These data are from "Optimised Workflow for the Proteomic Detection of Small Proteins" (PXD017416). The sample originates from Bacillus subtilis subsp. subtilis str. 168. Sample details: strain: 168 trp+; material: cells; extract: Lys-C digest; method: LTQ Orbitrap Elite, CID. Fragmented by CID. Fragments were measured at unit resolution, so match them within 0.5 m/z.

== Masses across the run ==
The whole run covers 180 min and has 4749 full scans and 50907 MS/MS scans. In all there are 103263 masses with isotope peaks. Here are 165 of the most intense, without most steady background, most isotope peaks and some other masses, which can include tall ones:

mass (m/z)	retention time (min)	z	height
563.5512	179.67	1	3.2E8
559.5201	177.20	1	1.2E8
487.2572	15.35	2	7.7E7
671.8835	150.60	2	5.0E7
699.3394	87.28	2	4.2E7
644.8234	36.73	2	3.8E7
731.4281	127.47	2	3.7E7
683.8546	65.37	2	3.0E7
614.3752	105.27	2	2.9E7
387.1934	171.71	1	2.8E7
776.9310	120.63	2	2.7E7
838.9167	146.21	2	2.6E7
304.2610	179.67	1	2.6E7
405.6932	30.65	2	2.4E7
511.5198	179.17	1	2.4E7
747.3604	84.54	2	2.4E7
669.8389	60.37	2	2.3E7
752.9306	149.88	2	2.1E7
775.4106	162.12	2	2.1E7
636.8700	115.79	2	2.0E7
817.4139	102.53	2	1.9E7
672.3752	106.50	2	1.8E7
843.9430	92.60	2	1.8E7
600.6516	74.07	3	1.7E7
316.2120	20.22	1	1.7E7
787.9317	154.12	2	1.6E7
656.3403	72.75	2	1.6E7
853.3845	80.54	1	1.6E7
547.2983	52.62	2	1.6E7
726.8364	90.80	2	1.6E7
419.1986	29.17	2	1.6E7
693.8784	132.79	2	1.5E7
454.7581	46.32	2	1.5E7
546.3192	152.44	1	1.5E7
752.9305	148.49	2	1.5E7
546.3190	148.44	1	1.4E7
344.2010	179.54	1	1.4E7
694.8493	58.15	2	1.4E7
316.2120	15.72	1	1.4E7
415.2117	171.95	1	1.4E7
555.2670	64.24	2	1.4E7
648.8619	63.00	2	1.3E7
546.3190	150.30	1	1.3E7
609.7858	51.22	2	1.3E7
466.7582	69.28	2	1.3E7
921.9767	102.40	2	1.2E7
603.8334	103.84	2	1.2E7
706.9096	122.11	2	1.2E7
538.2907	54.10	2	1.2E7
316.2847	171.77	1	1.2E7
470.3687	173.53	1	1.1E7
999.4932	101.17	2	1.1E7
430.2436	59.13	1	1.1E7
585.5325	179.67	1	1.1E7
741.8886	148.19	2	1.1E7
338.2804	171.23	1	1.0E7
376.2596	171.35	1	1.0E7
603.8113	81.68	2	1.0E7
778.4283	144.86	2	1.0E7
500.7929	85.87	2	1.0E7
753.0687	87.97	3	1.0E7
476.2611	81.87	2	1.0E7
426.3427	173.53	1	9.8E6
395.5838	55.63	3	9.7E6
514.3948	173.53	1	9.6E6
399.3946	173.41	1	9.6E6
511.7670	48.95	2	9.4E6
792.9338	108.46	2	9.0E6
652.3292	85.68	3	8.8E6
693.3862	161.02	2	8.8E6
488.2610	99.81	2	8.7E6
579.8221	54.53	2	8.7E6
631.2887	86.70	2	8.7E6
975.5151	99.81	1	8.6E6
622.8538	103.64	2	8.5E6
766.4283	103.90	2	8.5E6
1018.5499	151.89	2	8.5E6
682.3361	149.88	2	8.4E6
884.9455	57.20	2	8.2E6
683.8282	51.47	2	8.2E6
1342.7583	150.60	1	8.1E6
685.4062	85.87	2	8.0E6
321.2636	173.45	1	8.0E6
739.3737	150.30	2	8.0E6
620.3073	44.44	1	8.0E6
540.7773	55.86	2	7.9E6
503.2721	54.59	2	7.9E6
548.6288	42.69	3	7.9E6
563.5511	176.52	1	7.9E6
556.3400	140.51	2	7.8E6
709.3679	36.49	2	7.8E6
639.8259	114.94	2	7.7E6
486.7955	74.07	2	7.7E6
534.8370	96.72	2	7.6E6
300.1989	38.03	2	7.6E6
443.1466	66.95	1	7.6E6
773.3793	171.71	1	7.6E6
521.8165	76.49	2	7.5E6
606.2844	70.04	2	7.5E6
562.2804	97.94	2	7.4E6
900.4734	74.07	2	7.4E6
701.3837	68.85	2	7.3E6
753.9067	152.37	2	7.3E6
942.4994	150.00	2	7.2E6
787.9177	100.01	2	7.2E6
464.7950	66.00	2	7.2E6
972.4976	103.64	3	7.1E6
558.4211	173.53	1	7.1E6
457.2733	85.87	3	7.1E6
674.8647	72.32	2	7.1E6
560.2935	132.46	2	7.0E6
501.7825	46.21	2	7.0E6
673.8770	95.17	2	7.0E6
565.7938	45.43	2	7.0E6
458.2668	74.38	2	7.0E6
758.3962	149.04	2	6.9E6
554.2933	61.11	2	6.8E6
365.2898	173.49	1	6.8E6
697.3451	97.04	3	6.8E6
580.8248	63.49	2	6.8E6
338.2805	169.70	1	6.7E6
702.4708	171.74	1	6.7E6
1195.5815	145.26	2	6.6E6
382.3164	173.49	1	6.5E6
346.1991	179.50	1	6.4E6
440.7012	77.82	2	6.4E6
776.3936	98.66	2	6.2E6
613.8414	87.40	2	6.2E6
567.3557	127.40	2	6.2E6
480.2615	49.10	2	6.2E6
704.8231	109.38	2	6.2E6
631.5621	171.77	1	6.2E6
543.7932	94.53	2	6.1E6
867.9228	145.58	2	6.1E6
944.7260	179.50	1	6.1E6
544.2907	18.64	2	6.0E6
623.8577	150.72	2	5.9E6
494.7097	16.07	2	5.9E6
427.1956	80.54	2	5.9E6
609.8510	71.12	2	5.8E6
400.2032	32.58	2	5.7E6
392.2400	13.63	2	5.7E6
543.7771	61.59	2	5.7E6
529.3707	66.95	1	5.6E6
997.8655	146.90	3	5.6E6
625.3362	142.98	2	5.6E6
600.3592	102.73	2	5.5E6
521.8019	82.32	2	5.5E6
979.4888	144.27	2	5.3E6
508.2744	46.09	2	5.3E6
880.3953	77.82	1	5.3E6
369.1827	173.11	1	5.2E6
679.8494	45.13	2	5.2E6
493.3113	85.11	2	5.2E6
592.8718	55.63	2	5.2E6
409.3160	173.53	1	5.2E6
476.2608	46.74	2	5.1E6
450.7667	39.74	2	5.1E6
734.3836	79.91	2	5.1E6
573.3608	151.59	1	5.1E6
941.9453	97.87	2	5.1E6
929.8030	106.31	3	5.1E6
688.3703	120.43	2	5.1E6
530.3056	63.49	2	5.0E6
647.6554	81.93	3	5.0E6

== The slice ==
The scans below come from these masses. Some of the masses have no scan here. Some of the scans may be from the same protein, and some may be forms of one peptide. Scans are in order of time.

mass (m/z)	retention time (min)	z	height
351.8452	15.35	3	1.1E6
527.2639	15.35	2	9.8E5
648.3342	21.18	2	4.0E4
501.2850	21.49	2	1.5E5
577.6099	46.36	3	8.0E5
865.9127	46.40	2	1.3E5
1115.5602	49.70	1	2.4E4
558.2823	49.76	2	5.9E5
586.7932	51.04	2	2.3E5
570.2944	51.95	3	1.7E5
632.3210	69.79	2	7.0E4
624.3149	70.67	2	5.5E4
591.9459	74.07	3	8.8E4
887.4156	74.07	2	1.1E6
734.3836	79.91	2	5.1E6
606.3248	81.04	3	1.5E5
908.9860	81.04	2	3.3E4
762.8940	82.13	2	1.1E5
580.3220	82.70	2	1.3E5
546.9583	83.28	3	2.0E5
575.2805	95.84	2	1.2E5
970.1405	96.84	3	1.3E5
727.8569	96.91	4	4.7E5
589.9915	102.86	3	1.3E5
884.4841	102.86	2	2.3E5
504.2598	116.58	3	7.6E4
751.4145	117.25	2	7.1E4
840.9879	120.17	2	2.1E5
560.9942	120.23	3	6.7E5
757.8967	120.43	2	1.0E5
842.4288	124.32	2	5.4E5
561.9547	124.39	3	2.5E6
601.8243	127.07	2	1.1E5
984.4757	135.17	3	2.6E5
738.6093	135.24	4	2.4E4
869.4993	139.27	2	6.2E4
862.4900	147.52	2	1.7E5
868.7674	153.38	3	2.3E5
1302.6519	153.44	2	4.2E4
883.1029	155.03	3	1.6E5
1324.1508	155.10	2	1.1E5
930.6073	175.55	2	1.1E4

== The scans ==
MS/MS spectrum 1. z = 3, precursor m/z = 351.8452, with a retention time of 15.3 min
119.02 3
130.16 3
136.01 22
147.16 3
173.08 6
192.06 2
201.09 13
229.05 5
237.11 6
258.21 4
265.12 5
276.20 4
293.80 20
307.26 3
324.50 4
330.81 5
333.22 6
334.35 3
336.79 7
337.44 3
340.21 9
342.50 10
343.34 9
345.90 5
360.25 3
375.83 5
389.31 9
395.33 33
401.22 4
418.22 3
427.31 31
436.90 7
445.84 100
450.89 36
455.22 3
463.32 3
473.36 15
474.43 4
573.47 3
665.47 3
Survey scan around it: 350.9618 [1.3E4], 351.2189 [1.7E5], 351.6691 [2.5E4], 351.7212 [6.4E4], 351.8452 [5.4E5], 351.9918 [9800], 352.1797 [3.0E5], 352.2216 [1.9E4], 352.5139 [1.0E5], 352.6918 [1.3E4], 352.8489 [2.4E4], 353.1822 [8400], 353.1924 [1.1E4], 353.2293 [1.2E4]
Peak labels:
- 147.16: y1
- 276.20: y2
- 389.31: y3
- 395.33: y6(2+)
- 445.84: y7(2+)
- 265.12: b2
- 665.47: b5
- 333.22: b5(2+)
- 237.11: a2
- 136.01: Y immonium
Peptide: YTREDIEK
Est. probability: 99%
Protein: Glutamine synthetase (glnA, P12425)

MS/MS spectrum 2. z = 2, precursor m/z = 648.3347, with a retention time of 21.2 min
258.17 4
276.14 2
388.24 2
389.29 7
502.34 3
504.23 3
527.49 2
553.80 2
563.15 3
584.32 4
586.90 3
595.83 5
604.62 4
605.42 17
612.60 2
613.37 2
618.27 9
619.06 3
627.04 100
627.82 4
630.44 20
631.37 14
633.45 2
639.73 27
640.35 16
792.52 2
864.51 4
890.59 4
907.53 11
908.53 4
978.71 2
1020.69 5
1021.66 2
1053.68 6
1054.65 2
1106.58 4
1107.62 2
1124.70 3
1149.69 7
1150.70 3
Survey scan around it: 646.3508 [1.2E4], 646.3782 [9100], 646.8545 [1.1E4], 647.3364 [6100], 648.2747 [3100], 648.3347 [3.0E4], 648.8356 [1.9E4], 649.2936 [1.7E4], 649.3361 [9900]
Peak labels:
- 504.23: y4
- 633.45: y5
- 1053.68: y8
- 792.52: b6
- 907.53: b7
- 1020.69: b8
- 1149.69: b9
- 258.17: y2-18
- 388.24: b3-18
- 639.73: precursor-18(2+)
- 908.53: b7 iso1
- 1021.66: b8 iso1
- 1054.65: y8 iso1
- 1150.70: b9 iso1
Peptide: [Carbamyl]-AKYTREDIEK
Est. probability: 60%
Also possible: AK[Carbamyl]YTREDIEK 30%
Protein: Glutamine synthetase (glnA, P12425)

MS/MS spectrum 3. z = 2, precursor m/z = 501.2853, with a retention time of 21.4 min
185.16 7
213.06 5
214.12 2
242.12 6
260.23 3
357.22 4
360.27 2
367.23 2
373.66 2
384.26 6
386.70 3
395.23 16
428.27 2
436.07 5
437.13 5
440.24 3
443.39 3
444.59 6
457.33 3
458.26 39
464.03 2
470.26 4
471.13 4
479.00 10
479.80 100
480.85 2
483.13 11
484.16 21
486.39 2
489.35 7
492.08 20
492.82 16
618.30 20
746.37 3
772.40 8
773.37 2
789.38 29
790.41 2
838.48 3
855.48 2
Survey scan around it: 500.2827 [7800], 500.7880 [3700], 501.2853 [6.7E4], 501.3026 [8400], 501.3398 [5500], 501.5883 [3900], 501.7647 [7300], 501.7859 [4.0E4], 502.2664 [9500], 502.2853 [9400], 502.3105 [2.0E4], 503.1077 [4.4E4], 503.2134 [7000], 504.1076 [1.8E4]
Peak labels:
- 360.27: y3
- 489.35: y4
- 618.30: y5
- 789.38: y6
- 395.23: y6(2+)
- 213.06: b2
- 384.26: b3
- 855.48: b7
- 772.40: y6-17
- 367.23: b3-17
- 838.48: b7-17
- 185.16: a2
- 492.08: precursor-18(2+)
- 773.37: y6-17 iso1
- 790.41: y6 iso1
Peptide: LVK[Carbamyl]EENVK
Est. probability: 90%
Protein: Glutamine synthetase (glnA, P12425)

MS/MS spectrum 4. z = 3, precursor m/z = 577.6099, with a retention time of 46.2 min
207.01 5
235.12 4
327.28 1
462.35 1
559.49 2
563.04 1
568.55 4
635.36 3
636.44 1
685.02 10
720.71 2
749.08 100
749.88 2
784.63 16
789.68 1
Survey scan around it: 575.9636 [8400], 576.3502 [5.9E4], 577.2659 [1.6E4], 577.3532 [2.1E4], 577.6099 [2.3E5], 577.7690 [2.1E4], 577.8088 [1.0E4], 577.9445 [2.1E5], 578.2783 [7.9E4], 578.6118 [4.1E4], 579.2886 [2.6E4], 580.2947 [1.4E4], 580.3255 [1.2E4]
Peak labels:
- 635.36: y10(2+)
- 685.02: y11(2+)
- 720.71: y12(2+)
- 749.08: y13(2+)
- 784.63: y14(2+)
- 235.12: b2
- 462.35: b5
- 207.01: a2
Peptide: YAGAVRSC[Carbamidomethyl]DDIQTFK
Est. probability: 90%
Protein: Glutamine synthetase (glnA, P12425)

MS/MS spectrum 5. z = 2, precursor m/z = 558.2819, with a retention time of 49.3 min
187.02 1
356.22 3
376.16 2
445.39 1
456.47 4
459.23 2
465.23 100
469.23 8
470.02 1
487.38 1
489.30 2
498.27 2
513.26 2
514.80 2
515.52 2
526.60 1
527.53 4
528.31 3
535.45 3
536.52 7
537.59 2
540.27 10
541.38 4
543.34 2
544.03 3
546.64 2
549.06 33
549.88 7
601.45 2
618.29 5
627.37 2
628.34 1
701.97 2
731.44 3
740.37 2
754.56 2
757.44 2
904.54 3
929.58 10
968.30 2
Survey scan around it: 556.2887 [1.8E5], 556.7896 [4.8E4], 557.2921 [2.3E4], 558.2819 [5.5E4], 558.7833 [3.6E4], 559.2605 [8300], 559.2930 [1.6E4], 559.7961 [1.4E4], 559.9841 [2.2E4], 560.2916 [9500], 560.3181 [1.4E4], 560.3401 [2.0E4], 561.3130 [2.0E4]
Peak labels:
- 376.16: y3
- 489.30: y4
- 618.29: y5
- 731.44: y6
- 929.58: y8
- 465.23: y8(2+)
- 498.27: b5
- 740.37: b7
- 549.06: precursor-18(2+)
Peptide: GEPTLELNDK
Est. probability: 99%
Protein: Glutamine synthetase (glnA, P12425)

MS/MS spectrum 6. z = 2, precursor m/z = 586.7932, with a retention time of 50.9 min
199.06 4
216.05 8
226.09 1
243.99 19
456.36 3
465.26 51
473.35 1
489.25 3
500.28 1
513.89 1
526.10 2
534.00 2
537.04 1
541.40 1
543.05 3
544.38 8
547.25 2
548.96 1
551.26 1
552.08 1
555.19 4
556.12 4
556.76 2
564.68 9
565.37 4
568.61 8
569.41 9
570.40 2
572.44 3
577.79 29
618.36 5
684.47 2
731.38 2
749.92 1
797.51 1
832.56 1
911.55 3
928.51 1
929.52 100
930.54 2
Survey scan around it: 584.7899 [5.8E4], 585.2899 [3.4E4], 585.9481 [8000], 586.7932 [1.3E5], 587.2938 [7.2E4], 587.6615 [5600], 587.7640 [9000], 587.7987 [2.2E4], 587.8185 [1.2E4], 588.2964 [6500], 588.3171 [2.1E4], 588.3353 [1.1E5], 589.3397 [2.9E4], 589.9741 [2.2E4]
Compared with scan 5, the neutral mass is about 57.02 Da heavier. Recurring here: that scan's y4, y5, y6, y8 and y8(2+). Shifted by that mass: that scan's b5 to 555.19.
Peak labels:
- 489.25: y4
- 618.36: y5
- 731.38: y6
- 929.52: y8
- 465.26: y8(2+)
- 243.99: b2
- 555.19: b5
- 684.47: b6
- 216.05: a2
- 577.79: precursor-18(2+)
- 930.54: y8 iso1
Peptide: [Carbamidomethyl]-GEPTLELNDK
Est. probability: 55%
Also possible: GE[Carbamidomethyl]PTLELNDK 10%
Protein: Glutamine synthetase (glnA, P12425), if the peptide is right

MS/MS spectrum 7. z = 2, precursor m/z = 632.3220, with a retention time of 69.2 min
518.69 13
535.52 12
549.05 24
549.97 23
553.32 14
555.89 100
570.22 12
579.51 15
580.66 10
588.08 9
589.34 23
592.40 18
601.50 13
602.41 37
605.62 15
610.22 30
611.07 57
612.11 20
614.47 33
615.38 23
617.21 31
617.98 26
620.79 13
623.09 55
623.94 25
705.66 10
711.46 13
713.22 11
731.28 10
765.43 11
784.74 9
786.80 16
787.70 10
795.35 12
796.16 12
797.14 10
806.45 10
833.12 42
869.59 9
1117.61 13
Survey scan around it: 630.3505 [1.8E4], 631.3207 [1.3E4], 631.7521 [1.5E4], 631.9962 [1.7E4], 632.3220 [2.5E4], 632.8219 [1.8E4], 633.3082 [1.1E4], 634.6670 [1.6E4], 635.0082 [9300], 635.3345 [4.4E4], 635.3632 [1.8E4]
Peak labels: none
Peptide: no reliable match

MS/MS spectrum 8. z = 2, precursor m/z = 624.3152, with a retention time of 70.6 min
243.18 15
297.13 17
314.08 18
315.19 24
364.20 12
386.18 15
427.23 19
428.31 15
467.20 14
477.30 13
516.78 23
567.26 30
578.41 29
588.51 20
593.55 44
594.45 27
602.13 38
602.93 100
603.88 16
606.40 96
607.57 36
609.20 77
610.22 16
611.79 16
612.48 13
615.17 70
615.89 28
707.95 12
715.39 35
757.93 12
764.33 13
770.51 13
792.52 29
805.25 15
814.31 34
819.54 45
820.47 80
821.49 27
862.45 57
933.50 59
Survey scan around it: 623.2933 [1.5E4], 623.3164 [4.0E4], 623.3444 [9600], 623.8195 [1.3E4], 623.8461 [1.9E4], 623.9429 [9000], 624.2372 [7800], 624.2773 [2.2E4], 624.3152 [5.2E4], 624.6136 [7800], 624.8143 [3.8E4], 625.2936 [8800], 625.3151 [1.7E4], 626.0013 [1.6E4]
Peak labels:
- 364.20: y3
- 477.30: y4
- 578.41: y5
- 715.39: y6
- 862.45: y7
- 933.50: y8
- 467.20: y8(2+)
- 516.78: y9(2+)
- 567.26: y10(2+)
- 315.19: b3
- 386.18: b4
- 297.13: b3-18
- 615.17: precursor-18(2+)
Peptide: [Carbamyl]-ATVAFHTLGC[Carbamidomethyl]K
Est. probability: 75%
Protein: Threonylcarbamoyladenosine tRNA methylthiotransferase MtaB (mtaB, P54462), if the peptide is right

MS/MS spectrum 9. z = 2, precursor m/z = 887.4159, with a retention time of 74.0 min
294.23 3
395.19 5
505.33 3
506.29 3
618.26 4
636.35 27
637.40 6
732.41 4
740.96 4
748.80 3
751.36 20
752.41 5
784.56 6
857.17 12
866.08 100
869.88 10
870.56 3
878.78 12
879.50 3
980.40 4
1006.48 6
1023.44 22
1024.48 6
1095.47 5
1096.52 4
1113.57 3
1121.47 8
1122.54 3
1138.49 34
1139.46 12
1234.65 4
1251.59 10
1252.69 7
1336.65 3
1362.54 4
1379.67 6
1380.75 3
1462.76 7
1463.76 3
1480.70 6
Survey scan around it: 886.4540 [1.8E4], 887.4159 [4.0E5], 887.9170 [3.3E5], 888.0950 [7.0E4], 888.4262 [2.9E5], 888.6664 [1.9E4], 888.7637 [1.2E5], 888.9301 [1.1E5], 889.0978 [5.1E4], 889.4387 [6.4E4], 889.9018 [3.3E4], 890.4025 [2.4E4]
Peak labels:
- 294.23: y2
- 395.19: y3
- 636.35: y5
- 751.36: y6
- 1113.57: y9
- 748.80: y13(2+)
- 784.56: y14(2+)
- 1023.44: b9
- 1138.49: b10
- 1251.59: b11
- 1379.67: b12
- 1480.70: b13
- 1095.47: y9-18
- 1006.48: b9-17
- 1121.47: b10-17
- 1234.65: b11-17
- 1362.54: b12-17
- 1462.76: b13-18
- 637.40: y5 iso1
- 752.41: y6 iso1
- 1024.48: b9 iso1
- 1122.54: b10-17 iso1
- 1139.46: b10 iso1
- 1252.69: b11 iso1
- 1380.75: b12 iso1
Peptide: [Carbamyl]-YAGAVRSC[Carbamidomethyl]DDIQTFK
Est. probability: 90%
Protein: Glutamine synthetase (glnA, P12425)

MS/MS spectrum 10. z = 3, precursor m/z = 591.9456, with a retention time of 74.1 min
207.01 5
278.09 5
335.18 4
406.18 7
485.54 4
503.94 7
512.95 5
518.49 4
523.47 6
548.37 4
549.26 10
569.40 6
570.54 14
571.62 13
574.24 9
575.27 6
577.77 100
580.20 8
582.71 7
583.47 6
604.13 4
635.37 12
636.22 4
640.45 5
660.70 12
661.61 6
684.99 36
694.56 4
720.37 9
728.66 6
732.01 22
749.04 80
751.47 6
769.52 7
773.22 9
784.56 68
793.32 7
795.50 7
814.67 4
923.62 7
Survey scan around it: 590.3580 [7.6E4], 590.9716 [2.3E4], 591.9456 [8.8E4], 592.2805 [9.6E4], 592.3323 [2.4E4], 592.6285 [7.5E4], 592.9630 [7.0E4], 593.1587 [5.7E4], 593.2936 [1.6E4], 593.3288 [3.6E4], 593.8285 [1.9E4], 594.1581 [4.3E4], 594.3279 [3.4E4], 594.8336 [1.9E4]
Same neutral mass as scan 9, in a different charge state and at about the same time. Shared peaks include that scan's y6, y13(2+) and y14(2+).
Peak labels:
- 751.47: y6
- 635.37: y10(2+)
- 684.99: y11(2+)
- 720.37: y12(2+)
- 749.04: y13(2+)
- 784.56: y14(2+)
- 207.01: b1
- 278.09: b2
- 335.18: b3
- 406.18: b4
- 814.67: b14(2+)
- 732.01: b13-18(2+)
Peptide: [Carbamyl]-YAGAVRSC[Carbamidomethyl]DDIQTFK
Est. probability: 85%
Protein: Glutamine synthetase (glnA, P12425)

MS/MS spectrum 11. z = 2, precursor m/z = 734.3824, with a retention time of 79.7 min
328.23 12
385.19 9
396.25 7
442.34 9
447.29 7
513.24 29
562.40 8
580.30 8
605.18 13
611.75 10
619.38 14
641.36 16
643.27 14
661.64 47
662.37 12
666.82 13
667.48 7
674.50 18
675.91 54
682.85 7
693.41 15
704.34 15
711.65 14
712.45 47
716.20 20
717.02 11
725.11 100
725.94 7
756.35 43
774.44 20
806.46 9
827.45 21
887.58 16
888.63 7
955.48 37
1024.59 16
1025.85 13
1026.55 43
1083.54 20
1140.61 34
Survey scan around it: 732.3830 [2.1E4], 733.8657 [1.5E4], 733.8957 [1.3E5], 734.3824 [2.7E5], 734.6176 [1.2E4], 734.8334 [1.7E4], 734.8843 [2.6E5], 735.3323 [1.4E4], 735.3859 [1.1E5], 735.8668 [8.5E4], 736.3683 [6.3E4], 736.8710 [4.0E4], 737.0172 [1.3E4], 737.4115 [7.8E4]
Peak labels:
- 385.19: y4
- 442.34: y5
- 513.24: y6
- 641.36: y7
- 712.45: y8
- 643.27: b6
- 756.35: b7
- 827.45: b8
- 955.48: b9
- 1026.55: b10
- 1083.54: b11
- 1140.61: b12
- 619.38: b13(2+)
- 675.91: b14(2+)
- 328.23: y3 or a3
- 725.11: precursor-18(2+)
Peptide: FAHTDAIAQAGGPLV
Est. probability: 99%
Protein: Phosphoenolpyruvate carboxykinase (ATP) (pckA, P54418)

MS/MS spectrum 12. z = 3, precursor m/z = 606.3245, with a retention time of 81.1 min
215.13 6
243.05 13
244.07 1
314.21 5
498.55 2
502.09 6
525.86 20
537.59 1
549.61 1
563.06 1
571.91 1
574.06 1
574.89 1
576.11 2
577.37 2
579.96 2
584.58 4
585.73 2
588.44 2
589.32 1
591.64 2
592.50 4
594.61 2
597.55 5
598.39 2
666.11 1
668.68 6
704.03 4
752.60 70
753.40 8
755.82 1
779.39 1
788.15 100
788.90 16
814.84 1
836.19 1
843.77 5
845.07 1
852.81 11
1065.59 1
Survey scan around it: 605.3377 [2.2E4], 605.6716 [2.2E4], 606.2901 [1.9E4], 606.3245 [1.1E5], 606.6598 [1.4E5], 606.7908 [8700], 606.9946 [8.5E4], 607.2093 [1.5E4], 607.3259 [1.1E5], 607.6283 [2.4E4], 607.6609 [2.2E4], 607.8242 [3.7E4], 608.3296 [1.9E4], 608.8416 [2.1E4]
Peak labels:
- 704.03: y12(2+)
- 752.60: y13(2+)
- 502.09: y13(3+)
- 788.15: y14(2+)
- 525.86: y14(3+)
- 852.81: y15(2+)
- 243.05: b2
- 314.21: b3
- 215.13: a2
Peptide: LEAPAPIDRNIYVMSK
Est. probability: 90%
Protein: Glutamine synthetase (glnA, P12425)

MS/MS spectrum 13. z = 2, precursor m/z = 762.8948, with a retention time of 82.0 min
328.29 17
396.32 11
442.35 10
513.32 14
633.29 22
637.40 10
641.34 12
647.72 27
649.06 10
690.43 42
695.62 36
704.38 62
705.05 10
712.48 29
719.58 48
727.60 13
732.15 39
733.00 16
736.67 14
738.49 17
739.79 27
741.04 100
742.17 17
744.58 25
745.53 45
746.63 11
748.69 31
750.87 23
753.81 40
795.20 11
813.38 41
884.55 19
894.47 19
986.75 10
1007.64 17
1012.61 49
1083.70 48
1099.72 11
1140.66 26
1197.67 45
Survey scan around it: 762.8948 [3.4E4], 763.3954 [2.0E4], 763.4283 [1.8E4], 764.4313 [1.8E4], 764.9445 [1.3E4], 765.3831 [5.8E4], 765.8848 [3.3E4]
Against scan 11, this peptide measures about 57.02 Da heavier. The peaks in common include that scan's y5, y6, y7 and y8. Shifted by that mass: that scan's b7 to 813.38, b8 to 884.55, b9 to 1012.61, b10 to 1083.70, b11 to 1140.66.
Peak labels:
- 328.29: y3
- 442.35: y5
- 513.32: y6
- 641.34: y7
- 712.48: y8
- 813.38: b7
- 884.55: b8
- 1012.61: b9
- 1083.70: b10
- 1140.66: b11
- 1197.67: b12
- 704.38: b14(2+)
- 753.81: precursor-18(2+)
Peptide: [Carbamidomethyl]-FAHTDAIAQAGGPLV
Est. probability: 60%
Also possible: FAH[Carbamidomethyl]TDAIAQAGGPLV 10%
Protein: Phosphoenolpyruvate carboxykinase (ATP) (pckA, P54418), if the peptide is right

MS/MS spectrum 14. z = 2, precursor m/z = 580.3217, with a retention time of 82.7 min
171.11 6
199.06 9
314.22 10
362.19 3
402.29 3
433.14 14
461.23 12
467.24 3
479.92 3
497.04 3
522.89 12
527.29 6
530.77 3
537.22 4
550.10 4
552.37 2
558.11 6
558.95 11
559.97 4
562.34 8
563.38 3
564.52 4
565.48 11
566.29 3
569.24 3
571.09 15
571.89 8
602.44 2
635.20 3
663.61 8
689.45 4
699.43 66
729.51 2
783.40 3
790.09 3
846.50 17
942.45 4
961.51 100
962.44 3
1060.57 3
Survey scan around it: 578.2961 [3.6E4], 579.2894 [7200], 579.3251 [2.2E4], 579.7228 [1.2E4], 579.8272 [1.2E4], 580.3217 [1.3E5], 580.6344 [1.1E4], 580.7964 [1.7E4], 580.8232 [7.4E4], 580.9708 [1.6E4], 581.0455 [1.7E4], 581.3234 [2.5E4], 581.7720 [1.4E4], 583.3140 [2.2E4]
Peak labels:
- 402.29: y4
- 602.44: y6
- 699.43: y7
- 846.50: y8
- 961.51: y9
- 1060.57: y10
- 530.77: y10(2+)
- 199.06: b2
- 314.22: b3
- 461.23: b4
- 942.45: b9
- 171.11: a2
- 433.14: a4
- 571.09: precursor-18(2+)
- 962.44: y9 iso1
Peptide: VVDFPAELAAK
Est. probability: 99%
Protein: Uncharacterized protein YccF (yccF, O34478)

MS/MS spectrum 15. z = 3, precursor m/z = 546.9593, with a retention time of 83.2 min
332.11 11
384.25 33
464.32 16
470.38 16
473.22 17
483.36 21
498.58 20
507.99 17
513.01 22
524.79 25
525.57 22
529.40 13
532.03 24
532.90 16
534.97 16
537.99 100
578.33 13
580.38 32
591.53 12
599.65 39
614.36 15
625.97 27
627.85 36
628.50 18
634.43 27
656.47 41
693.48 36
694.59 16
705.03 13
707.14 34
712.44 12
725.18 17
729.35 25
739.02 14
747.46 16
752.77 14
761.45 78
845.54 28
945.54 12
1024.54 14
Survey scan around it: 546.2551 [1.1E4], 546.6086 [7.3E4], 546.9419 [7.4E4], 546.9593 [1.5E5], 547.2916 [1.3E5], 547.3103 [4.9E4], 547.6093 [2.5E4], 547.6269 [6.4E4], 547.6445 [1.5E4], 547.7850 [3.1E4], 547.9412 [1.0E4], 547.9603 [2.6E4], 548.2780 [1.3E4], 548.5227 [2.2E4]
Compared with scan 11, this peptide measures about 171.11 Da heavier. Shared peaks include scan 11's y6. Shifted by that mass, divided by the ion's charge: scan 11's b13(2+) to 705.03 (b14(2+) here), b14(2+) to 761.45 (b15(2+) here).
Peak labels:
- 513.01: y6
- 599.65: b11(2+)
- 627.85: b12(2+)
- 656.47: b13(2+)
- 705.03: b14(2+)
- 761.45: b15(2+)
- 507.99: b15(3+)
- 725.18: b6-18 or y15-18(2+)
Peptide: [Carbamyl]-KFAHTDAIAQAGGPLV
Est. probability: 75%
Also possible: K[Carbamyl]FAHTDAIAQAGGPLV 5%
Protein: Phosphoenolpyruvate carboxykinase (ATP) (pckA, P54418), if the peptide is right

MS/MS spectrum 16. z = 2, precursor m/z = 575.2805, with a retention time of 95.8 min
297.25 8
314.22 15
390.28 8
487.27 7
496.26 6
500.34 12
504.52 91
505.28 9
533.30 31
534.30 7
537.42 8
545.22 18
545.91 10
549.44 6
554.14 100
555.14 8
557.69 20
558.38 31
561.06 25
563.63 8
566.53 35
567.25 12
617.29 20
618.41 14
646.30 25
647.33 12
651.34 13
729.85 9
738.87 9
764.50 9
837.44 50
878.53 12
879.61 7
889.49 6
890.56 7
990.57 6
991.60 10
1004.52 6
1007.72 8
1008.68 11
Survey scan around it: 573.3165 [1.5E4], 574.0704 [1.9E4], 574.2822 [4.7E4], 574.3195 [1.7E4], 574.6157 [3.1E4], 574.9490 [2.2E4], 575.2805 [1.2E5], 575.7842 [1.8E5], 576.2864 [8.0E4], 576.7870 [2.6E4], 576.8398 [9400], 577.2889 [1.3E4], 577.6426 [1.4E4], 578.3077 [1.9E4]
Peak labels:
- 390.28: y3
- 617.29: y5
- 764.50: y6
- 878.53: y7
- 1007.72: y8
- 533.30: b4
- 646.30: b5
- 889.49: b7
- 487.27: y4-17
- 990.57: y8-17
- 504.52: y4 or y8(2+)
- 566.53: precursor-18(2+)
- 534.30: b4 iso1
- 647.33: b5 iso1
- 879.61: y7 iso1
Peptide: [Carbamyl]-VENFINENK
Est. probability: 90%
Protein: Immunity protein YobK (yobK, O34596)

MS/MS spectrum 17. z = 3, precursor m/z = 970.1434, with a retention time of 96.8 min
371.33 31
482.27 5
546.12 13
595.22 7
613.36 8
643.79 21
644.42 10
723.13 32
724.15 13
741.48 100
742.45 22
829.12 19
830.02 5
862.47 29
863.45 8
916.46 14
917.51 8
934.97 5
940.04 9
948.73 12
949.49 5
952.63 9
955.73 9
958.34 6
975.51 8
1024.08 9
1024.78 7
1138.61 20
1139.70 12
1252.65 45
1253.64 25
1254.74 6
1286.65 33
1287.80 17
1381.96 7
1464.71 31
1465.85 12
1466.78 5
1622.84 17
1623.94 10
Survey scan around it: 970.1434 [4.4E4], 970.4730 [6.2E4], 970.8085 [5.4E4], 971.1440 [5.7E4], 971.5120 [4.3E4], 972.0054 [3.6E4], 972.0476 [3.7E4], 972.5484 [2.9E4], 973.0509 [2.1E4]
Peak labels:
- 644.42: y5
- 741.48: y6
- 371.33: y6(2+)
- 595.22: y10(2+)
- 1286.65: y11
- 643.79: y11(2+)
- 723.13: y13(2+)
- 482.27: y13(3+)
- 829.12: y15(2+)
- 1024.08: y18(2+)
- 862.47: b7
- 975.51: b8
- 1138.61: b9
- 1252.65: b10
- 1464.71: b12
- 1622.84: b14
- 1381.96: b24(2+)
- 742.45: y6 iso1
- 863.45: b7 iso1
- 1139.70: b9 iso1
- 1253.64: b10 iso1
- 1287.80: y11 iso1
- 1465.85: b12 iso1
- 1623.94: b14 iso1
Peptide: VARFIC[Carbamidomethyl]DIYNPDGTPFEGDPRNNLK
Est. probability: 90%
Protein: Glutamine synthetase (glnA, P12425)

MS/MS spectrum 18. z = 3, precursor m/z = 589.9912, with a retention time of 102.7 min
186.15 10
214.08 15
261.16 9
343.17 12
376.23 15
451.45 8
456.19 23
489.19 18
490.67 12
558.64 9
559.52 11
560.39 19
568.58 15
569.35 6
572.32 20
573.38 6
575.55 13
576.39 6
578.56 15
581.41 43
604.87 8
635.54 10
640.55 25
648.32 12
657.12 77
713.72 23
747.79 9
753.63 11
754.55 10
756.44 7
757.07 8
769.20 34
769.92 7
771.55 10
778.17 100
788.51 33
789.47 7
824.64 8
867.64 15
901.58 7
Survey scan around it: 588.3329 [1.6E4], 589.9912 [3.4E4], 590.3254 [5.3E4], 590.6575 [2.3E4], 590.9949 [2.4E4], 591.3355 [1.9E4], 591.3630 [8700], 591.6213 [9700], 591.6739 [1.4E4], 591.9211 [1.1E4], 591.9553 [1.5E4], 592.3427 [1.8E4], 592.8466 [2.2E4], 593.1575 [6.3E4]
Peak labels:
- 261.16: y2
- 376.23: y3
- 489.19: y4
- 560.39: y5
- 788.51: y7
- 901.58: y8
- 451.45: y8(2+)
- 558.64: y10(2+)
- 657.12: y12(2+)
- 713.72: y13(2+)
- 778.17: y14(2+)
- 214.08: b2
- 343.17: b3
- 456.19: b4
- 867.64: b8
- 490.67: b9(2+)
- 604.87: b11(2+)
- 640.55: b12(2+)
- 769.20: y14-18(2+)
- 186.15: a2
- 789.47: y7 iso1
Peptide: NVEIPVSQLGK[Carbamyl]ALDNK
Est. probability: 90%
Protein: Glutamine synthetase (glnA, P12425)

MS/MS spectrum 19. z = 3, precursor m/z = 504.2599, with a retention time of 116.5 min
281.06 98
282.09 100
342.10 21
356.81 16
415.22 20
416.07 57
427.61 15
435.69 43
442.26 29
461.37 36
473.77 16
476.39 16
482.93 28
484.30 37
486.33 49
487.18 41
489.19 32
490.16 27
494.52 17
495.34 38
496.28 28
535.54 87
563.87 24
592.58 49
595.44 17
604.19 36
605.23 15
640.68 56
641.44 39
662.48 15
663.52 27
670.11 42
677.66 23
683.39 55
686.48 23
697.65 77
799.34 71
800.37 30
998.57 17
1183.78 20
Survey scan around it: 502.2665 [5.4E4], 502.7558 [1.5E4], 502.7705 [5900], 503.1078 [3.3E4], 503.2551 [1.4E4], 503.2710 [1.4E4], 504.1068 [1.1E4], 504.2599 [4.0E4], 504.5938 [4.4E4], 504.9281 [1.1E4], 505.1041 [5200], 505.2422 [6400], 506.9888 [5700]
Against scan 11, the neutral mass is about 43.01 Da heavier. Shared peaks include scan 11's y5. Shifted by that mass, divided by the ion's charge: scan 11's b6 to 686.48, b7 to 799.34, b9 to 998.57, b12 to 1183.78, b13(2+) to 640.68.
Peak labels:
- 442.26: y5
- 686.48: b6
- 799.34: b7
- 435.69: b8(2+)
- 998.57: b9
- 535.54: b10(2+)
- 563.87: b11(2+)
- 1183.78: b12
- 592.58: b12(2+)
- 640.68: b13(2+)
- 697.65: b14(2+)
- 495.34: y6-18
- 800.37: b7 iso1
Peptide: [Carbamyl]-FAHTDAIAQAGGPLV
Est. probability: 65%
Protein: Phosphoenolpyruvate carboxykinase (ATP) (pckA, P54418), if the peptide is right

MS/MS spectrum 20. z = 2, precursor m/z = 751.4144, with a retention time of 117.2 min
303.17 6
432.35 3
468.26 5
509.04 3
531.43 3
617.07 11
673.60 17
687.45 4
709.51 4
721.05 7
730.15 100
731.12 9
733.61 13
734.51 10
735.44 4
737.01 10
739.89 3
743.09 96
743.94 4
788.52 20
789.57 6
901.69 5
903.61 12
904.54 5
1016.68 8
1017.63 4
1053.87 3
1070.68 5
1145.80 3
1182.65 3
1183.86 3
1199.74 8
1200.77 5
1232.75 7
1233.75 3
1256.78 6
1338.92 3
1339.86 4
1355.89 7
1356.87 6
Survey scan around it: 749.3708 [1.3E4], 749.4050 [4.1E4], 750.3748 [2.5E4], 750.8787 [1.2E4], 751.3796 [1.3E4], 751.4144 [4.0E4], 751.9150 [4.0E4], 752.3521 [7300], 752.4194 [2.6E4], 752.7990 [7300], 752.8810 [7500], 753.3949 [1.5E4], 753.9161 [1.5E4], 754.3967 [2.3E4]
Peak labels:
- 303.17: y3
- 432.35: y4
- 531.43: y5
- 687.45: y6
- 788.52: y7
- 903.61: y8
- 1016.68: y9
- 509.04: y9(2+)
- 1145.80: y10
- 1232.75: y11
- 617.07: y11(2+)
- 673.60: y12(2+)
- 1070.68: b9
- 1199.74: b10
- 1256.78: b11
- 1355.89: b12
- 468.26: b4-18
- 1182.65: b10-17
- 1338.92: b12-17
- 789.57: y7 iso1
- 904.54: y8 iso1
- 1017.63: y9 iso1
- 1200.77: b10 iso1
- 1233.75: y11 iso1
- 1356.87: b12 iso1
Peptide: [Carbamyl]-LLSELDTRVEGVK
Est. probability: 90%
Protein: Threonylcarbamoyladenosine tRNA methylthiotransferase MtaB (mtaB, P54462)

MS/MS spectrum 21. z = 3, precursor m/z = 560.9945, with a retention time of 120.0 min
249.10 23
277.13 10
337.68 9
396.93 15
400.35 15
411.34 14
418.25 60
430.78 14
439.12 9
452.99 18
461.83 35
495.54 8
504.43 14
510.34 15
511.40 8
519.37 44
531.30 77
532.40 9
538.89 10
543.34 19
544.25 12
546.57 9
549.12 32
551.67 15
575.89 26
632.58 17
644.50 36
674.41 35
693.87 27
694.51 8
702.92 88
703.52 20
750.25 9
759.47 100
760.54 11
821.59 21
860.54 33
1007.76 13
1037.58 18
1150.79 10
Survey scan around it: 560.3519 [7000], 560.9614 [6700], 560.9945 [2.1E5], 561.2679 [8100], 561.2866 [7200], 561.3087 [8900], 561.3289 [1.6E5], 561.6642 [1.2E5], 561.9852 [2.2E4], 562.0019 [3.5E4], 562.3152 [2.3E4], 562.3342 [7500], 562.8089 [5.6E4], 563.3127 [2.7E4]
Peak labels:
- 418.25: y4
- 531.30: y5
- 644.50: y6
- 860.54: y8
- 430.78: y8(2+)
- 504.43: y9(2+)
- 702.92: y12(2+)
- 277.13: b2
- 674.41: b5
- 337.68: b5(2+)
- 821.59: b6
- 411.34: b6(2+)
- 461.83: b7(2+)
- 1037.58: b8
- 519.37: b8(2+)
- 1150.79: b9
- 575.89: b9(2+)
- 632.58: b10(2+)
- 400.35: y4-18
- 495.54: y9-18(2+)
- 452.99: b7-18(2+)
- 510.34: b8-18(2+)
- 249.10: a2
- 759.47: y7 or y13(2+)
- 532.40: y5 iso1
Peptide: YIRLQFTDILGTIK
Est. probability: 99%
Protein: Glutamine synthetase (glnA, P12425)

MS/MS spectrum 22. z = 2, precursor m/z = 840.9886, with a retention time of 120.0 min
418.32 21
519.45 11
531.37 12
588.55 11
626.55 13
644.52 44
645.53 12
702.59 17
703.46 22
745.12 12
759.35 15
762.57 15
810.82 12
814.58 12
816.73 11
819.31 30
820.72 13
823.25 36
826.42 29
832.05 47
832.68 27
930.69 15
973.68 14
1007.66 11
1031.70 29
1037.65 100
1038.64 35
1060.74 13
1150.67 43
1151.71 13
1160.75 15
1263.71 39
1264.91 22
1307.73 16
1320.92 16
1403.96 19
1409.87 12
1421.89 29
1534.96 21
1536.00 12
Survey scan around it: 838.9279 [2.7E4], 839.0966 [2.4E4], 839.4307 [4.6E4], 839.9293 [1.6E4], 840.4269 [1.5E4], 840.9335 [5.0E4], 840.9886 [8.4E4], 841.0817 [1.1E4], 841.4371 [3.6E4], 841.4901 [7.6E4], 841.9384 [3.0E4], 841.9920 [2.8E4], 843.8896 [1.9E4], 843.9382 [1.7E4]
Same neutral mass as scan 21, in a different charge state and at about the same time. The peaks in common include that scan's b8, b8(2+), b9, y4, y5 and y6.
Peak labels:
- 418.32: y4
- 531.37: y5
- 644.52: y6
- 1007.66: y9
- 1037.65: b8
- 519.45: b8(2+)
- 1150.67: b9
- 1263.71: b10
- 1320.92: b11
- 1421.89: b12
- 1534.96: b13
- 626.55: y6-18
- 832.05: precursor-18(2+)
- 645.53: y6 iso1
- 1038.64: b8 iso1
- 1151.71: b9 iso1
- 1264.91: b10 iso1
- 1536.00: b13 iso1
Peptide: YIRLQFTDILGTIK
Est. probability: 99%
Protein: Glutamine synthetase (glnA, P12425)

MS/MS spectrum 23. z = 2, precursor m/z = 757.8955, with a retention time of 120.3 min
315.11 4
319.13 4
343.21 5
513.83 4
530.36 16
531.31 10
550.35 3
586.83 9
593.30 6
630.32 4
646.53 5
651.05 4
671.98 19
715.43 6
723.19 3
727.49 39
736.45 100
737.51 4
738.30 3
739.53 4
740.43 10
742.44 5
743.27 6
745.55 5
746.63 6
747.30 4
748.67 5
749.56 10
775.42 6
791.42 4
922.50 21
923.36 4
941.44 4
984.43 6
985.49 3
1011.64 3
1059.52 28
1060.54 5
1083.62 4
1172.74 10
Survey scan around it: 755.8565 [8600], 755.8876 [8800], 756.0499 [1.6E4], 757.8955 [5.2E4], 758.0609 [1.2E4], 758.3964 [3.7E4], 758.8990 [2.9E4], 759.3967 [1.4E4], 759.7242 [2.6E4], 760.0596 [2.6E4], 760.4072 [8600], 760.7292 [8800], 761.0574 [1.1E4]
Peak labels:
- 319.13: y3
- 531.31: y5
- 775.42: y7
- 922.50: y8
- 1059.52: y9
- 530.36: y9(2+)
- 1172.74: y10
- 586.83: y10(2+)
- 671.98: y12(2+)
- 343.21: b3
- 593.30: b5
- 740.43: b6
- 984.43: b8
- 1083.62: b9
- 315.11: a3
- 923.36: y8 iso1
- 985.49: b8 iso1
- 1060.54: y9 iso1
Peptide: [Carbamyl]-EGIIHFEDVITAK
Est. probability: 85%
Protein: Uncharacterized protein YccF (yccF, O34478)

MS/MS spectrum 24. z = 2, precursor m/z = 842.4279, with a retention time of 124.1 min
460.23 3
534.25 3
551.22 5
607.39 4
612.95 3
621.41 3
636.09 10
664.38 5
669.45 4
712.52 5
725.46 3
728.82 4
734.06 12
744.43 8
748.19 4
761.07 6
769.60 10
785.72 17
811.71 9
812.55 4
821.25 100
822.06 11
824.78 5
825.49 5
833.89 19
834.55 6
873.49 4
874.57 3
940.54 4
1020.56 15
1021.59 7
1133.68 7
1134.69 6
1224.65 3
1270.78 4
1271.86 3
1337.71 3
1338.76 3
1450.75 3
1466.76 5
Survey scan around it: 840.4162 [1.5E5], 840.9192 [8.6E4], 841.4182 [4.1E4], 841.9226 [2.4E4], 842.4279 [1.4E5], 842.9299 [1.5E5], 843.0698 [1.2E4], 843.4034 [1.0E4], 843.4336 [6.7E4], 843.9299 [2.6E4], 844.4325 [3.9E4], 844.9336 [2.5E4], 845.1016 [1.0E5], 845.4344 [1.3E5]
Peak labels:
- 460.23: y4
- 607.39: y5
- 744.43: y6
- 873.49: y7
- 1020.56: y8
- 1133.68: y9
- 1270.78: y10
- 636.09: y10(2+)
- 728.82: y12(2+)
- 785.72: y13(2+)
- 551.22: b5
- 664.38: b6
- 940.54: b8
- 1224.65: b10
- 1337.71: b11
- 1466.76: b12
- 734.06: b12(2+)
- 769.60: b13(2+)
- 534.25: b5-17
- 1021.59: y8 iso1
- 1134.69: y9 iso1
- 1271.86: y10 iso1
- 1338.76: b11 iso1
Peptide: [Carbamyl]-ALGEHLFEHFIEAK
Est. probability: 85%
Protein: Glutamine synthetase (glnA, P12425)

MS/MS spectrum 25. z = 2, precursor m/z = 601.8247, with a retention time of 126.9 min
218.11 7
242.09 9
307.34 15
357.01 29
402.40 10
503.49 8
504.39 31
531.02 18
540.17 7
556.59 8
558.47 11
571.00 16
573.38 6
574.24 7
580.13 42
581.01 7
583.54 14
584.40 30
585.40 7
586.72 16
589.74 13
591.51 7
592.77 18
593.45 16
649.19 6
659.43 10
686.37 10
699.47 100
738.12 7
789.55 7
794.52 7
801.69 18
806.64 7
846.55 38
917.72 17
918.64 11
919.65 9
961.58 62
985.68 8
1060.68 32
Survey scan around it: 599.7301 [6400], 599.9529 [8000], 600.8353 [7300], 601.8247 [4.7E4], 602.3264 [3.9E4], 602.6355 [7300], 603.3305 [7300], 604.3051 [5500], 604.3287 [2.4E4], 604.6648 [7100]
Against scan 14, the neutral mass is about 43.01 Da heavier. Recurring here: scan 14's y4, y7, y8, y9, y10 and y10(2+). Moved by the same mass: that scan's b2 to 242.09, b3 to 357.01, b4 to 504.39, b9 to 985.68.
Peak labels:
- 218.11: y2
- 402.40: y4
- 699.47: y7
- 846.55: y8
- 961.58: y9
- 1060.68: y10
- 531.02: y10(2+)
- 242.09: b2
- 357.01: b3
- 504.39: b4
- 801.69: b7
- 985.68: b9
- 584.40: y6-18
- 583.54: b5-18
- 573.38: a5
- 592.77: precursor-18(2+)
Peptide: [Carbamyl]-VVDFPAELAAK
Est. probability: 85%
Protein: Uncharacterized protein YccF (yccF, O34478)

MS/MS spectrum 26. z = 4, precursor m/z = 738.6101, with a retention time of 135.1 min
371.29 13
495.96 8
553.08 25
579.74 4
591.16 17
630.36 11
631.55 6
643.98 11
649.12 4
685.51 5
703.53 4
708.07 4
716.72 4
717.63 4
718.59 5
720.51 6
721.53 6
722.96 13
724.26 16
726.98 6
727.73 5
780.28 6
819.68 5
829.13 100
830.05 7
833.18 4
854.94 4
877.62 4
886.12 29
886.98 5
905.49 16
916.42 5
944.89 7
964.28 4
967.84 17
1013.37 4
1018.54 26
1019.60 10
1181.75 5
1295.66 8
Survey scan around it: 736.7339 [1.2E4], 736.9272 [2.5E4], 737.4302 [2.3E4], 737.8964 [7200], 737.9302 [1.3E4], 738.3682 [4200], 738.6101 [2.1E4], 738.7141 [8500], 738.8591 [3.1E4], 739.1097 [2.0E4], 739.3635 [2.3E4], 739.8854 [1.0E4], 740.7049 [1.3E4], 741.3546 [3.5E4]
Compared with scan 17, this peptide measures about 43.00 Da heavier. The peaks in common include that scan's y6(2+), y11(2+), y13(2+) and y15(2+). Shifted by that mass: that scan's b7 to 905.49, b8 to 1018.54, b9 to 1181.75, b10 to 1295.66.
Peak labels:
- 371.29: y6(2+)
- 643.98: y11(2+)
- 722.96: y13(2+)
- 829.13: y15(2+)
- 553.08: y15(3+)
- 886.12: y16(2+)
- 967.84: y17(2+)
- 630.36: b5
- 905.49: b7
- 1018.54: b8
- 1181.75: b9
- 1295.66: b10
- 685.51: y12-18(2+)
- 591.16: y16(3+) or b9(2+)
- 1019.60: b8 iso1
Peptide: [Carbamyl]-VARFIC[Carbamidomethyl]DIYNPDGTPFEGDPRNNLK
Est. probability: 70%
Protein: Glutamine synthetase (glnA, P12425), if the peptide is right

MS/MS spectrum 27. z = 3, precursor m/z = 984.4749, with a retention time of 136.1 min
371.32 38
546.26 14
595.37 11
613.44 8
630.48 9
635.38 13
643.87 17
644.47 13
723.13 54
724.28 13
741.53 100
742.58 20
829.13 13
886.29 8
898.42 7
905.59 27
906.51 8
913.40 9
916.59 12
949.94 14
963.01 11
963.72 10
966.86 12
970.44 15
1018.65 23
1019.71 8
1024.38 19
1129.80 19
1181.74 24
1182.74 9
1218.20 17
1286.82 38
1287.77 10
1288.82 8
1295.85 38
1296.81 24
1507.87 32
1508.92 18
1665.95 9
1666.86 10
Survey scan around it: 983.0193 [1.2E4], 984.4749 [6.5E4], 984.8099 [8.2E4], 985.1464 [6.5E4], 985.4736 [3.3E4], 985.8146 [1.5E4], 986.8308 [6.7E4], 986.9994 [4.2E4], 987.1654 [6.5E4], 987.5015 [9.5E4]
Relative to scan 17, this peptide measures about 42.99 Da heavier. Shared peaks include scan 17's y5, y6, y6(2+), y10(2+), y11, y13(2+), y15(2+) and y18(2+). Moved by the same mass: that scan's b7 to 905.59, b8 to 1018.65, b9 to 1181.74, b10 to 1295.85, b12 to 1507.87.
Peak labels:
- 644.47: y5
- 741.53: y6
- 371.32: y6(2+)
- 595.37: y10(2+)
- 1286.82: y11
- 723.13: y13(2+)
- 829.13: y15(2+)
- 886.29: y16(2+)
- 1024.38: y18(2+)
- 1218.20: y21(2+)
- 630.48: b5
- 905.59: b7
- 1018.65: b8
- 1181.74: b9
- 1295.85: b10
- 1507.87: b12
- 1665.95: b14
- 898.42: b23(3+)
- 613.44: b5-17
- 742.58: y6 iso1
- 906.51: b7 iso1
- 1019.71: b8 iso1
- 1182.74: b9 iso1
- 1287.77: y11 iso1
- 1296.81: b10 iso1
- 1508.92: b12 iso1
- 1666.86: b14 iso1
Peptide: [Carbamyl]-VARFIC[Carbamidomethyl]DIYNPDGTPFEGDPRNNLK
Est. probability: 85%
Protein: Glutamine synthetase (glnA, P12425)

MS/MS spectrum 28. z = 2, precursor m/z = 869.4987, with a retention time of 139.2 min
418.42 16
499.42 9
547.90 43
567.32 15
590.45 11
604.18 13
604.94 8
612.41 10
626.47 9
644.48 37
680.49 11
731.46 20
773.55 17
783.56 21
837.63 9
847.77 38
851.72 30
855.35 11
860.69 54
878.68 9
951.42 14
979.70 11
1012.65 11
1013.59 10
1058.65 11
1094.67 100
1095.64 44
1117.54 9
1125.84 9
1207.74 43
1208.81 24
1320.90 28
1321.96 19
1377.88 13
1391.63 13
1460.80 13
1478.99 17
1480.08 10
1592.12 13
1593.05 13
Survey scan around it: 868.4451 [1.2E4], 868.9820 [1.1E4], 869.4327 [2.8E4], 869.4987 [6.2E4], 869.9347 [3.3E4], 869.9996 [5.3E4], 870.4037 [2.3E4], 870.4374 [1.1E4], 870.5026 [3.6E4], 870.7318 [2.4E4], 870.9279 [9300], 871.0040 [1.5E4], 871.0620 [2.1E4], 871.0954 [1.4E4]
Against scan 22, this peptide measures about 57.02 Da heavier. The peaks in common include scan 22's y4 and y6. Shifted by that mass, divided by the ion's charge: that scan's b8 to 1094.67, b8(2+) to 547.90, b9 to 1207.74, b10 to 1320.90, b11 to 1377.88.
Peak labels:
- 418.42: y4
- 644.48: y6
- 731.46: b5
- 878.68: b6
- 979.70: b7
- 1094.67: b8
- 547.90: b8(2+)
- 1207.74: b9
- 1320.90: b10
- 1377.88: b11
- 1478.99: b12
- 1592.12: b13
- 626.47: y6-18
- 1095.64: b8 iso1
- 1208.81: b9 iso1
- 1321.96: b10 iso1
- 1480.08: b12 iso1
- 1593.05: b13 iso1
Peptide: [Carbamidomethyl]-YIRLQFTDILGTIK
Est. probability: 60%
Protein: Glutamine synthetase (glnA, P12425), if the peptide is right

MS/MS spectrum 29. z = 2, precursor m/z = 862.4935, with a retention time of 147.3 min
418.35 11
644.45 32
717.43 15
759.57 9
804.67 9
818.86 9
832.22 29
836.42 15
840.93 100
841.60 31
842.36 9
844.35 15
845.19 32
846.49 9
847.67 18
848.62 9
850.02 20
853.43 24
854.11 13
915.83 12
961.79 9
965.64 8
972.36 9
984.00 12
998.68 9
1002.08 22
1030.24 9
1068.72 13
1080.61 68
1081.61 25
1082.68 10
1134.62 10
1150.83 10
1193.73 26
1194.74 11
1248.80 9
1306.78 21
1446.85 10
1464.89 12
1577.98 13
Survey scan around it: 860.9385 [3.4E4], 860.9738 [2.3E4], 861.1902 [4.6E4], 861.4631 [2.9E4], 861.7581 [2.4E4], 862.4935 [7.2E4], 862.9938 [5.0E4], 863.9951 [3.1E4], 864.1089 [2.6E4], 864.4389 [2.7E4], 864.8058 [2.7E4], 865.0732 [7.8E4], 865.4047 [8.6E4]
Against scan 22, this peptide measures about 43.01 Da heavier. Shared peaks include that scan's y4 and y6. Shifted by that mass: scan 22's b8 to 1080.61, b9 to 1193.73, b10 to 1306.78, b12 to 1464.89, b13 to 1577.98.
Peak labels:
- 418.35: y4
- 644.45: y6
- 759.57: y7
- 1248.80: y11
- 717.43: b5
- 965.64: b7
- 1080.61: b8
- 1193.73: b9
- 1306.78: b10
- 1464.89: b12
- 1577.98: b13
- 846.49: b6-18
- 1446.85: b12-18
- 853.43: precursor-18(2+)
- 1081.61: b8 iso1
- 1194.74: b9 iso1
Peptide: [Carbamyl]-YIRLQFTDILGTIK
Est. probability: 80%
Protein: Glutamine synthetase (glnA, P12425), if the peptide is right

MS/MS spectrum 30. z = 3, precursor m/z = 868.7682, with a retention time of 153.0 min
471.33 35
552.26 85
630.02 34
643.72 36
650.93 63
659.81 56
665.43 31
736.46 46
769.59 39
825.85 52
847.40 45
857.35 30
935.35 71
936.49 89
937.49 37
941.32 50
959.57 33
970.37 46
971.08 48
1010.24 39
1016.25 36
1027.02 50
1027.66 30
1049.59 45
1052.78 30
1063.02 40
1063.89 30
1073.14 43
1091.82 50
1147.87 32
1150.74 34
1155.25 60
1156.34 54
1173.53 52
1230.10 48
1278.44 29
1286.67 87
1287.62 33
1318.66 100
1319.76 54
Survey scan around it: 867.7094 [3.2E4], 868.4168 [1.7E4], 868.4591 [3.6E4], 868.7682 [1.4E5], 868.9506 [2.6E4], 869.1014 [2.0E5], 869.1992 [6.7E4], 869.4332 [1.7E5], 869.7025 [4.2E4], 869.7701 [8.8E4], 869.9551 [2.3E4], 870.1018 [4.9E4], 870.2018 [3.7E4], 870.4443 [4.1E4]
Peak labels:
- 552.26: y4
- 665.43: y5
- 736.46: y6
- 936.49: y8
- 1049.59: y9
- 1150.74: y10
- 1318.66: y12
- 659.81: y12(2+)
- 959.57: b8
- 1286.67: b11
- 643.72: b11(2+)
- 935.35: b17(2+)
- 970.37: b18(2+)
- 1027.02: b19(2+)
- 1091.82: b20(2+)
- 1173.53: b10 or y21(2+)
- 937.49: y8 iso1
- 1287.62: b11 iso1
- 1319.76: y12 iso1
Peptide: EERMENGIVDLPATLAEALEEFK
Est. probability: 99%
Protein: Glutamine synthetase (glnA, P12425)

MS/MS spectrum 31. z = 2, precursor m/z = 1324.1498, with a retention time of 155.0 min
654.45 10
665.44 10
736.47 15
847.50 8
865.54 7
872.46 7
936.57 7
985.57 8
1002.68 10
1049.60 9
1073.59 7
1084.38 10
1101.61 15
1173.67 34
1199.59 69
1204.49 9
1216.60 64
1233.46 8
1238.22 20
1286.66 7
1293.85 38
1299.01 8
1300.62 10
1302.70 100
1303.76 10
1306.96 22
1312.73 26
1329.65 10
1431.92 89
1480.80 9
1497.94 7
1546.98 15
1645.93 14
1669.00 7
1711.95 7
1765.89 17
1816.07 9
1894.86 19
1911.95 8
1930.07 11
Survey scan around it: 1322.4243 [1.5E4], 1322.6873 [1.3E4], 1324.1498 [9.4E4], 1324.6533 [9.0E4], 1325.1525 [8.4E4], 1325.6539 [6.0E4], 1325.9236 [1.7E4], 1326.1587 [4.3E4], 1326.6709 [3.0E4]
Compared with scan 30, this peptide measures about 43.00 Da heavier. Shared peaks include that scan's y5, y6, y8 and y9. Moved by the same mass: that scan's b8 to 1002.68, b11 to 1329.65.
Peak labels:
- 665.44: y5
- 736.47: y6
- 865.54: y7
- 936.57: y8
- 1049.60: y9
- 1431.92: y13
- 1546.98: y14
- 1645.93: y15
- 1816.07: y17
- 1930.07: y18
- 1173.67: y21(2+)
- 1238.22: y22(2+)
- 1002.68: b8
- 1101.61: b9
- 1216.60: b10
- 1329.65: b11
- 1497.94: b13
- 1711.95: b15
- 1911.95: b17
- 847.50: y7-18
- 872.46: b7-17
- 985.57: b8-17
- 1199.59: b10-17
- 1312.73: b11-17
- 1480.80: b13-17
- 1765.89: b16-17
- 1073.59: a9
Peptide: [Carbamyl]-EERMENGIVDLPATLAEALEEFK
Est. probability: 85%
Protein: Glutamine synthetase (glnA, P12425)

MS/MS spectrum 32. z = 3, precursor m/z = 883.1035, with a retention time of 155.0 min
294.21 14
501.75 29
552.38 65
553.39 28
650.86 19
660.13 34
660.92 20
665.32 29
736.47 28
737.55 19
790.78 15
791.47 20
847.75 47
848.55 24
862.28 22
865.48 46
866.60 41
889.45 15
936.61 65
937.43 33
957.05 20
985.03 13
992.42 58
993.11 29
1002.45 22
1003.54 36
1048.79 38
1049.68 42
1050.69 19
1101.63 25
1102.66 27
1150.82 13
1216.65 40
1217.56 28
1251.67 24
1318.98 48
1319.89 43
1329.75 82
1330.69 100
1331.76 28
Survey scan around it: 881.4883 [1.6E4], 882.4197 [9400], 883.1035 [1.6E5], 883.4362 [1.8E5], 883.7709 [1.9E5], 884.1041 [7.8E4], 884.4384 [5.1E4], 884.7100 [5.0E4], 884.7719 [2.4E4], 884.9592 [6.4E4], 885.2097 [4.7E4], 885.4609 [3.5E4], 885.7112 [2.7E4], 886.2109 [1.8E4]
The same neutral mass as scan 31, in a different charge state and at about the same time. Recurring here: that scan's b8, b9, b10, b11, y6, y7, y8 and y9.
Peak labels:
- 294.21: y2
- 552.38: y4
- 736.47: y6
- 865.48: y7
- 936.61: y8
- 1049.68: y9
- 1150.82: y10
- 1318.98: y12
- 660.13: y12(2+)
- 889.45: b7
- 1002.45: b8
- 501.75: b8(2+)
- 1101.63: b9
- 1216.65: b10
- 1329.75: b11
- 992.42: b18(2+)
- 1048.79: b19(2+)
- 847.75: b15-18(2+)
- 665.32: y5 or b11(2+)
- 553.39: y4 iso1
- 937.43: y8 iso1
- 1050.69: y9 iso1
- 1217.56: b10 iso1
- 1319.89: y12 iso1
Peptide: [Carbamyl]-EERMENGIVDLPATLAEALEEFK
Est. probability: 65%
Protein: Glutamine synthetase (glnA, P12425), if the peptide is right

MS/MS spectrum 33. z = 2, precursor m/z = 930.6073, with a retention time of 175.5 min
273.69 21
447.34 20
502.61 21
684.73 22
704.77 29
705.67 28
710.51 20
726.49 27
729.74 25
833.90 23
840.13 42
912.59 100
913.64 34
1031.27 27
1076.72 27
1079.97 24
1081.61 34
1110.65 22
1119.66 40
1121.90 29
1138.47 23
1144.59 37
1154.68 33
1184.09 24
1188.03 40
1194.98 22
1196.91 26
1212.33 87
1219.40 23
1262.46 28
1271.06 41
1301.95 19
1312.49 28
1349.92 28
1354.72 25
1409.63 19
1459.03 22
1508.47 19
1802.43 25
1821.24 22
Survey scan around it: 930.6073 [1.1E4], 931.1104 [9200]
Peak labels: none
Peptide: no peptide assigned

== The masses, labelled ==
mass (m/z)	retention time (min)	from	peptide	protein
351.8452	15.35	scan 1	YTREDIEK	glnA
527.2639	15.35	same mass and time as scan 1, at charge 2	YTREDIEK	glnA
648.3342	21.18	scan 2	[Carbamyl]-AKYTREDIEK (site uncertain)	glnA
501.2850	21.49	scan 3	LVK[Carbamyl]EENVK	glnA
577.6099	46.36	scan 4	YAGAVRSC[Carbamidomethyl]DDIQTFK	glnA
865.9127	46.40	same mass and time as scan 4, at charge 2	YAGAVRSC[Carbamidomethyl]DDIQTFK	glnA
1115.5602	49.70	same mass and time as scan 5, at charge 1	GEPTLELNDK	glnA
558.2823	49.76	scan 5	GEPTLELNDK	glnA
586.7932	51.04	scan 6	[Carbamidomethyl]-GEPTLELNDK (uncertain)	glnA, if the peptide is right
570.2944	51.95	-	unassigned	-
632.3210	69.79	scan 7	unassigned	-
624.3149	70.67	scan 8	[Carbamyl]-ATVAFHTLGC[Carbamidomethyl]K (uncertain)	mtaB, if the peptide is right
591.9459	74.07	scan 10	[Carbamyl]-YAGAVRSC[Carbamidomethyl]DDIQTFK	glnA
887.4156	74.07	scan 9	[Carbamyl]-YAGAVRSC[Carbamidomethyl]DDIQTFK	glnA
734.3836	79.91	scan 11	FAHTDAIAQAGGPLV	pckA
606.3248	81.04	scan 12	LEAPAPIDRNIYVMSK	glnA
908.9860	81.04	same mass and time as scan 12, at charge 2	LEAPAPIDRNIYVMSK	glnA
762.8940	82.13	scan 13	[Carbamidomethyl]-FAHTDAIAQAGGPLV (uncertain)	pckA, if the peptide is right
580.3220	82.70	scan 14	VVDFPAELAAK	yccF
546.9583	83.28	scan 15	[Carbamyl]-KFAHTDAIAQAGGPLV (uncertain)	pckA, if the peptide is right
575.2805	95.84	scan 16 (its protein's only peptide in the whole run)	[Carbamyl]-VENFINENK	yobK (rests on one peptide)
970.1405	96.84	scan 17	VARFIC[Carbamidomethyl]DIYNPDGTPFEGDPRNNLK	glnA
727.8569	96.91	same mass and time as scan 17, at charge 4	VARFIC[Carbamidomethyl]DIYNPDGTPFEGDPRNNLK	glnA
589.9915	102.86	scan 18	NVEIPVSQLGK[Carbamyl]ALDNK	glnA
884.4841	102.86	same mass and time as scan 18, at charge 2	NVEIPVSQLGK[Carbamyl]ALDNK	glnA
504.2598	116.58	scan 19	[Carbamyl]-FAHTDAIAQAGGPLV (uncertain)	pckA, if the peptide is right
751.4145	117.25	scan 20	[Carbamyl]-LLSELDTRVEGVK	mtaB
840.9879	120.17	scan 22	YIRLQFTDILGTIK	glnA
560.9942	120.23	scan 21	YIRLQFTDILGTIK	glnA
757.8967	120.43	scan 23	[Carbamyl]-EGIIHFEDVITAK	yccF
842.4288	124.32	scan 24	[Carbamyl]-ALGEHLFEHFIEAK	glnA
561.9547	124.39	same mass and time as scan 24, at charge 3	[Carbamyl]-ALGEHLFEHFIEAK	glnA
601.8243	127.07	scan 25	[Carbamyl]-VVDFPAELAAK	yccF
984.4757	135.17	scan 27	[Carbamyl]-VARFIC[Carbamidomethyl]DIYNPDGTPFEGDPRNNLK	glnA
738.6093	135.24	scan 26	[Carbamyl]-VARFIC[Carbamidomethyl]DIYNPDGTPFEGDPRNNLK (uncertain)	glnA, if the peptide is right
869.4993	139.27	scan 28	[Carbamidomethyl]-YIRLQFTDILGTIK (uncertain)	glnA, if the peptide is right
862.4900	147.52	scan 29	[Carbamyl]-YIRLQFTDILGTIK (uncertain)	glnA, if the peptide is right
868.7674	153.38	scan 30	EERMENGIVDLPATLAEALEEFK	glnA
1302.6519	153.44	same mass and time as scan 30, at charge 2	EERMENGIVDLPATLAEALEEFK	glnA
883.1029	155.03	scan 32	[Carbamyl]-EERMENGIVDLPATLAEALEEFK (uncertain)	glnA, if the peptide is right
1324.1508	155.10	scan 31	[Carbamyl]-EERMENGIVDLPATLAEALEEFK	glnA
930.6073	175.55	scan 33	unassigned	-

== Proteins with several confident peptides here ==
- Scans 1, 2, 3, 4, 5, 9, 10, 12, 17, 18, 21, 22, 24, 27, 30 and 31: 11 peptides of Glutamine synthetase (glnA, P12425). These scans cover residues 2-49, 89-113, 144-153, 201-215, 362-400 and 408-421 of its 444 residues. Scans 6, 26, 28, 29 and 32 may belong here too.
- Scans 14, 23 and 25: 2 peptides of Uncharacterized protein YccF (yccF, O34478). These scans cover residues 26-36 and 137-149 of its 358 residues.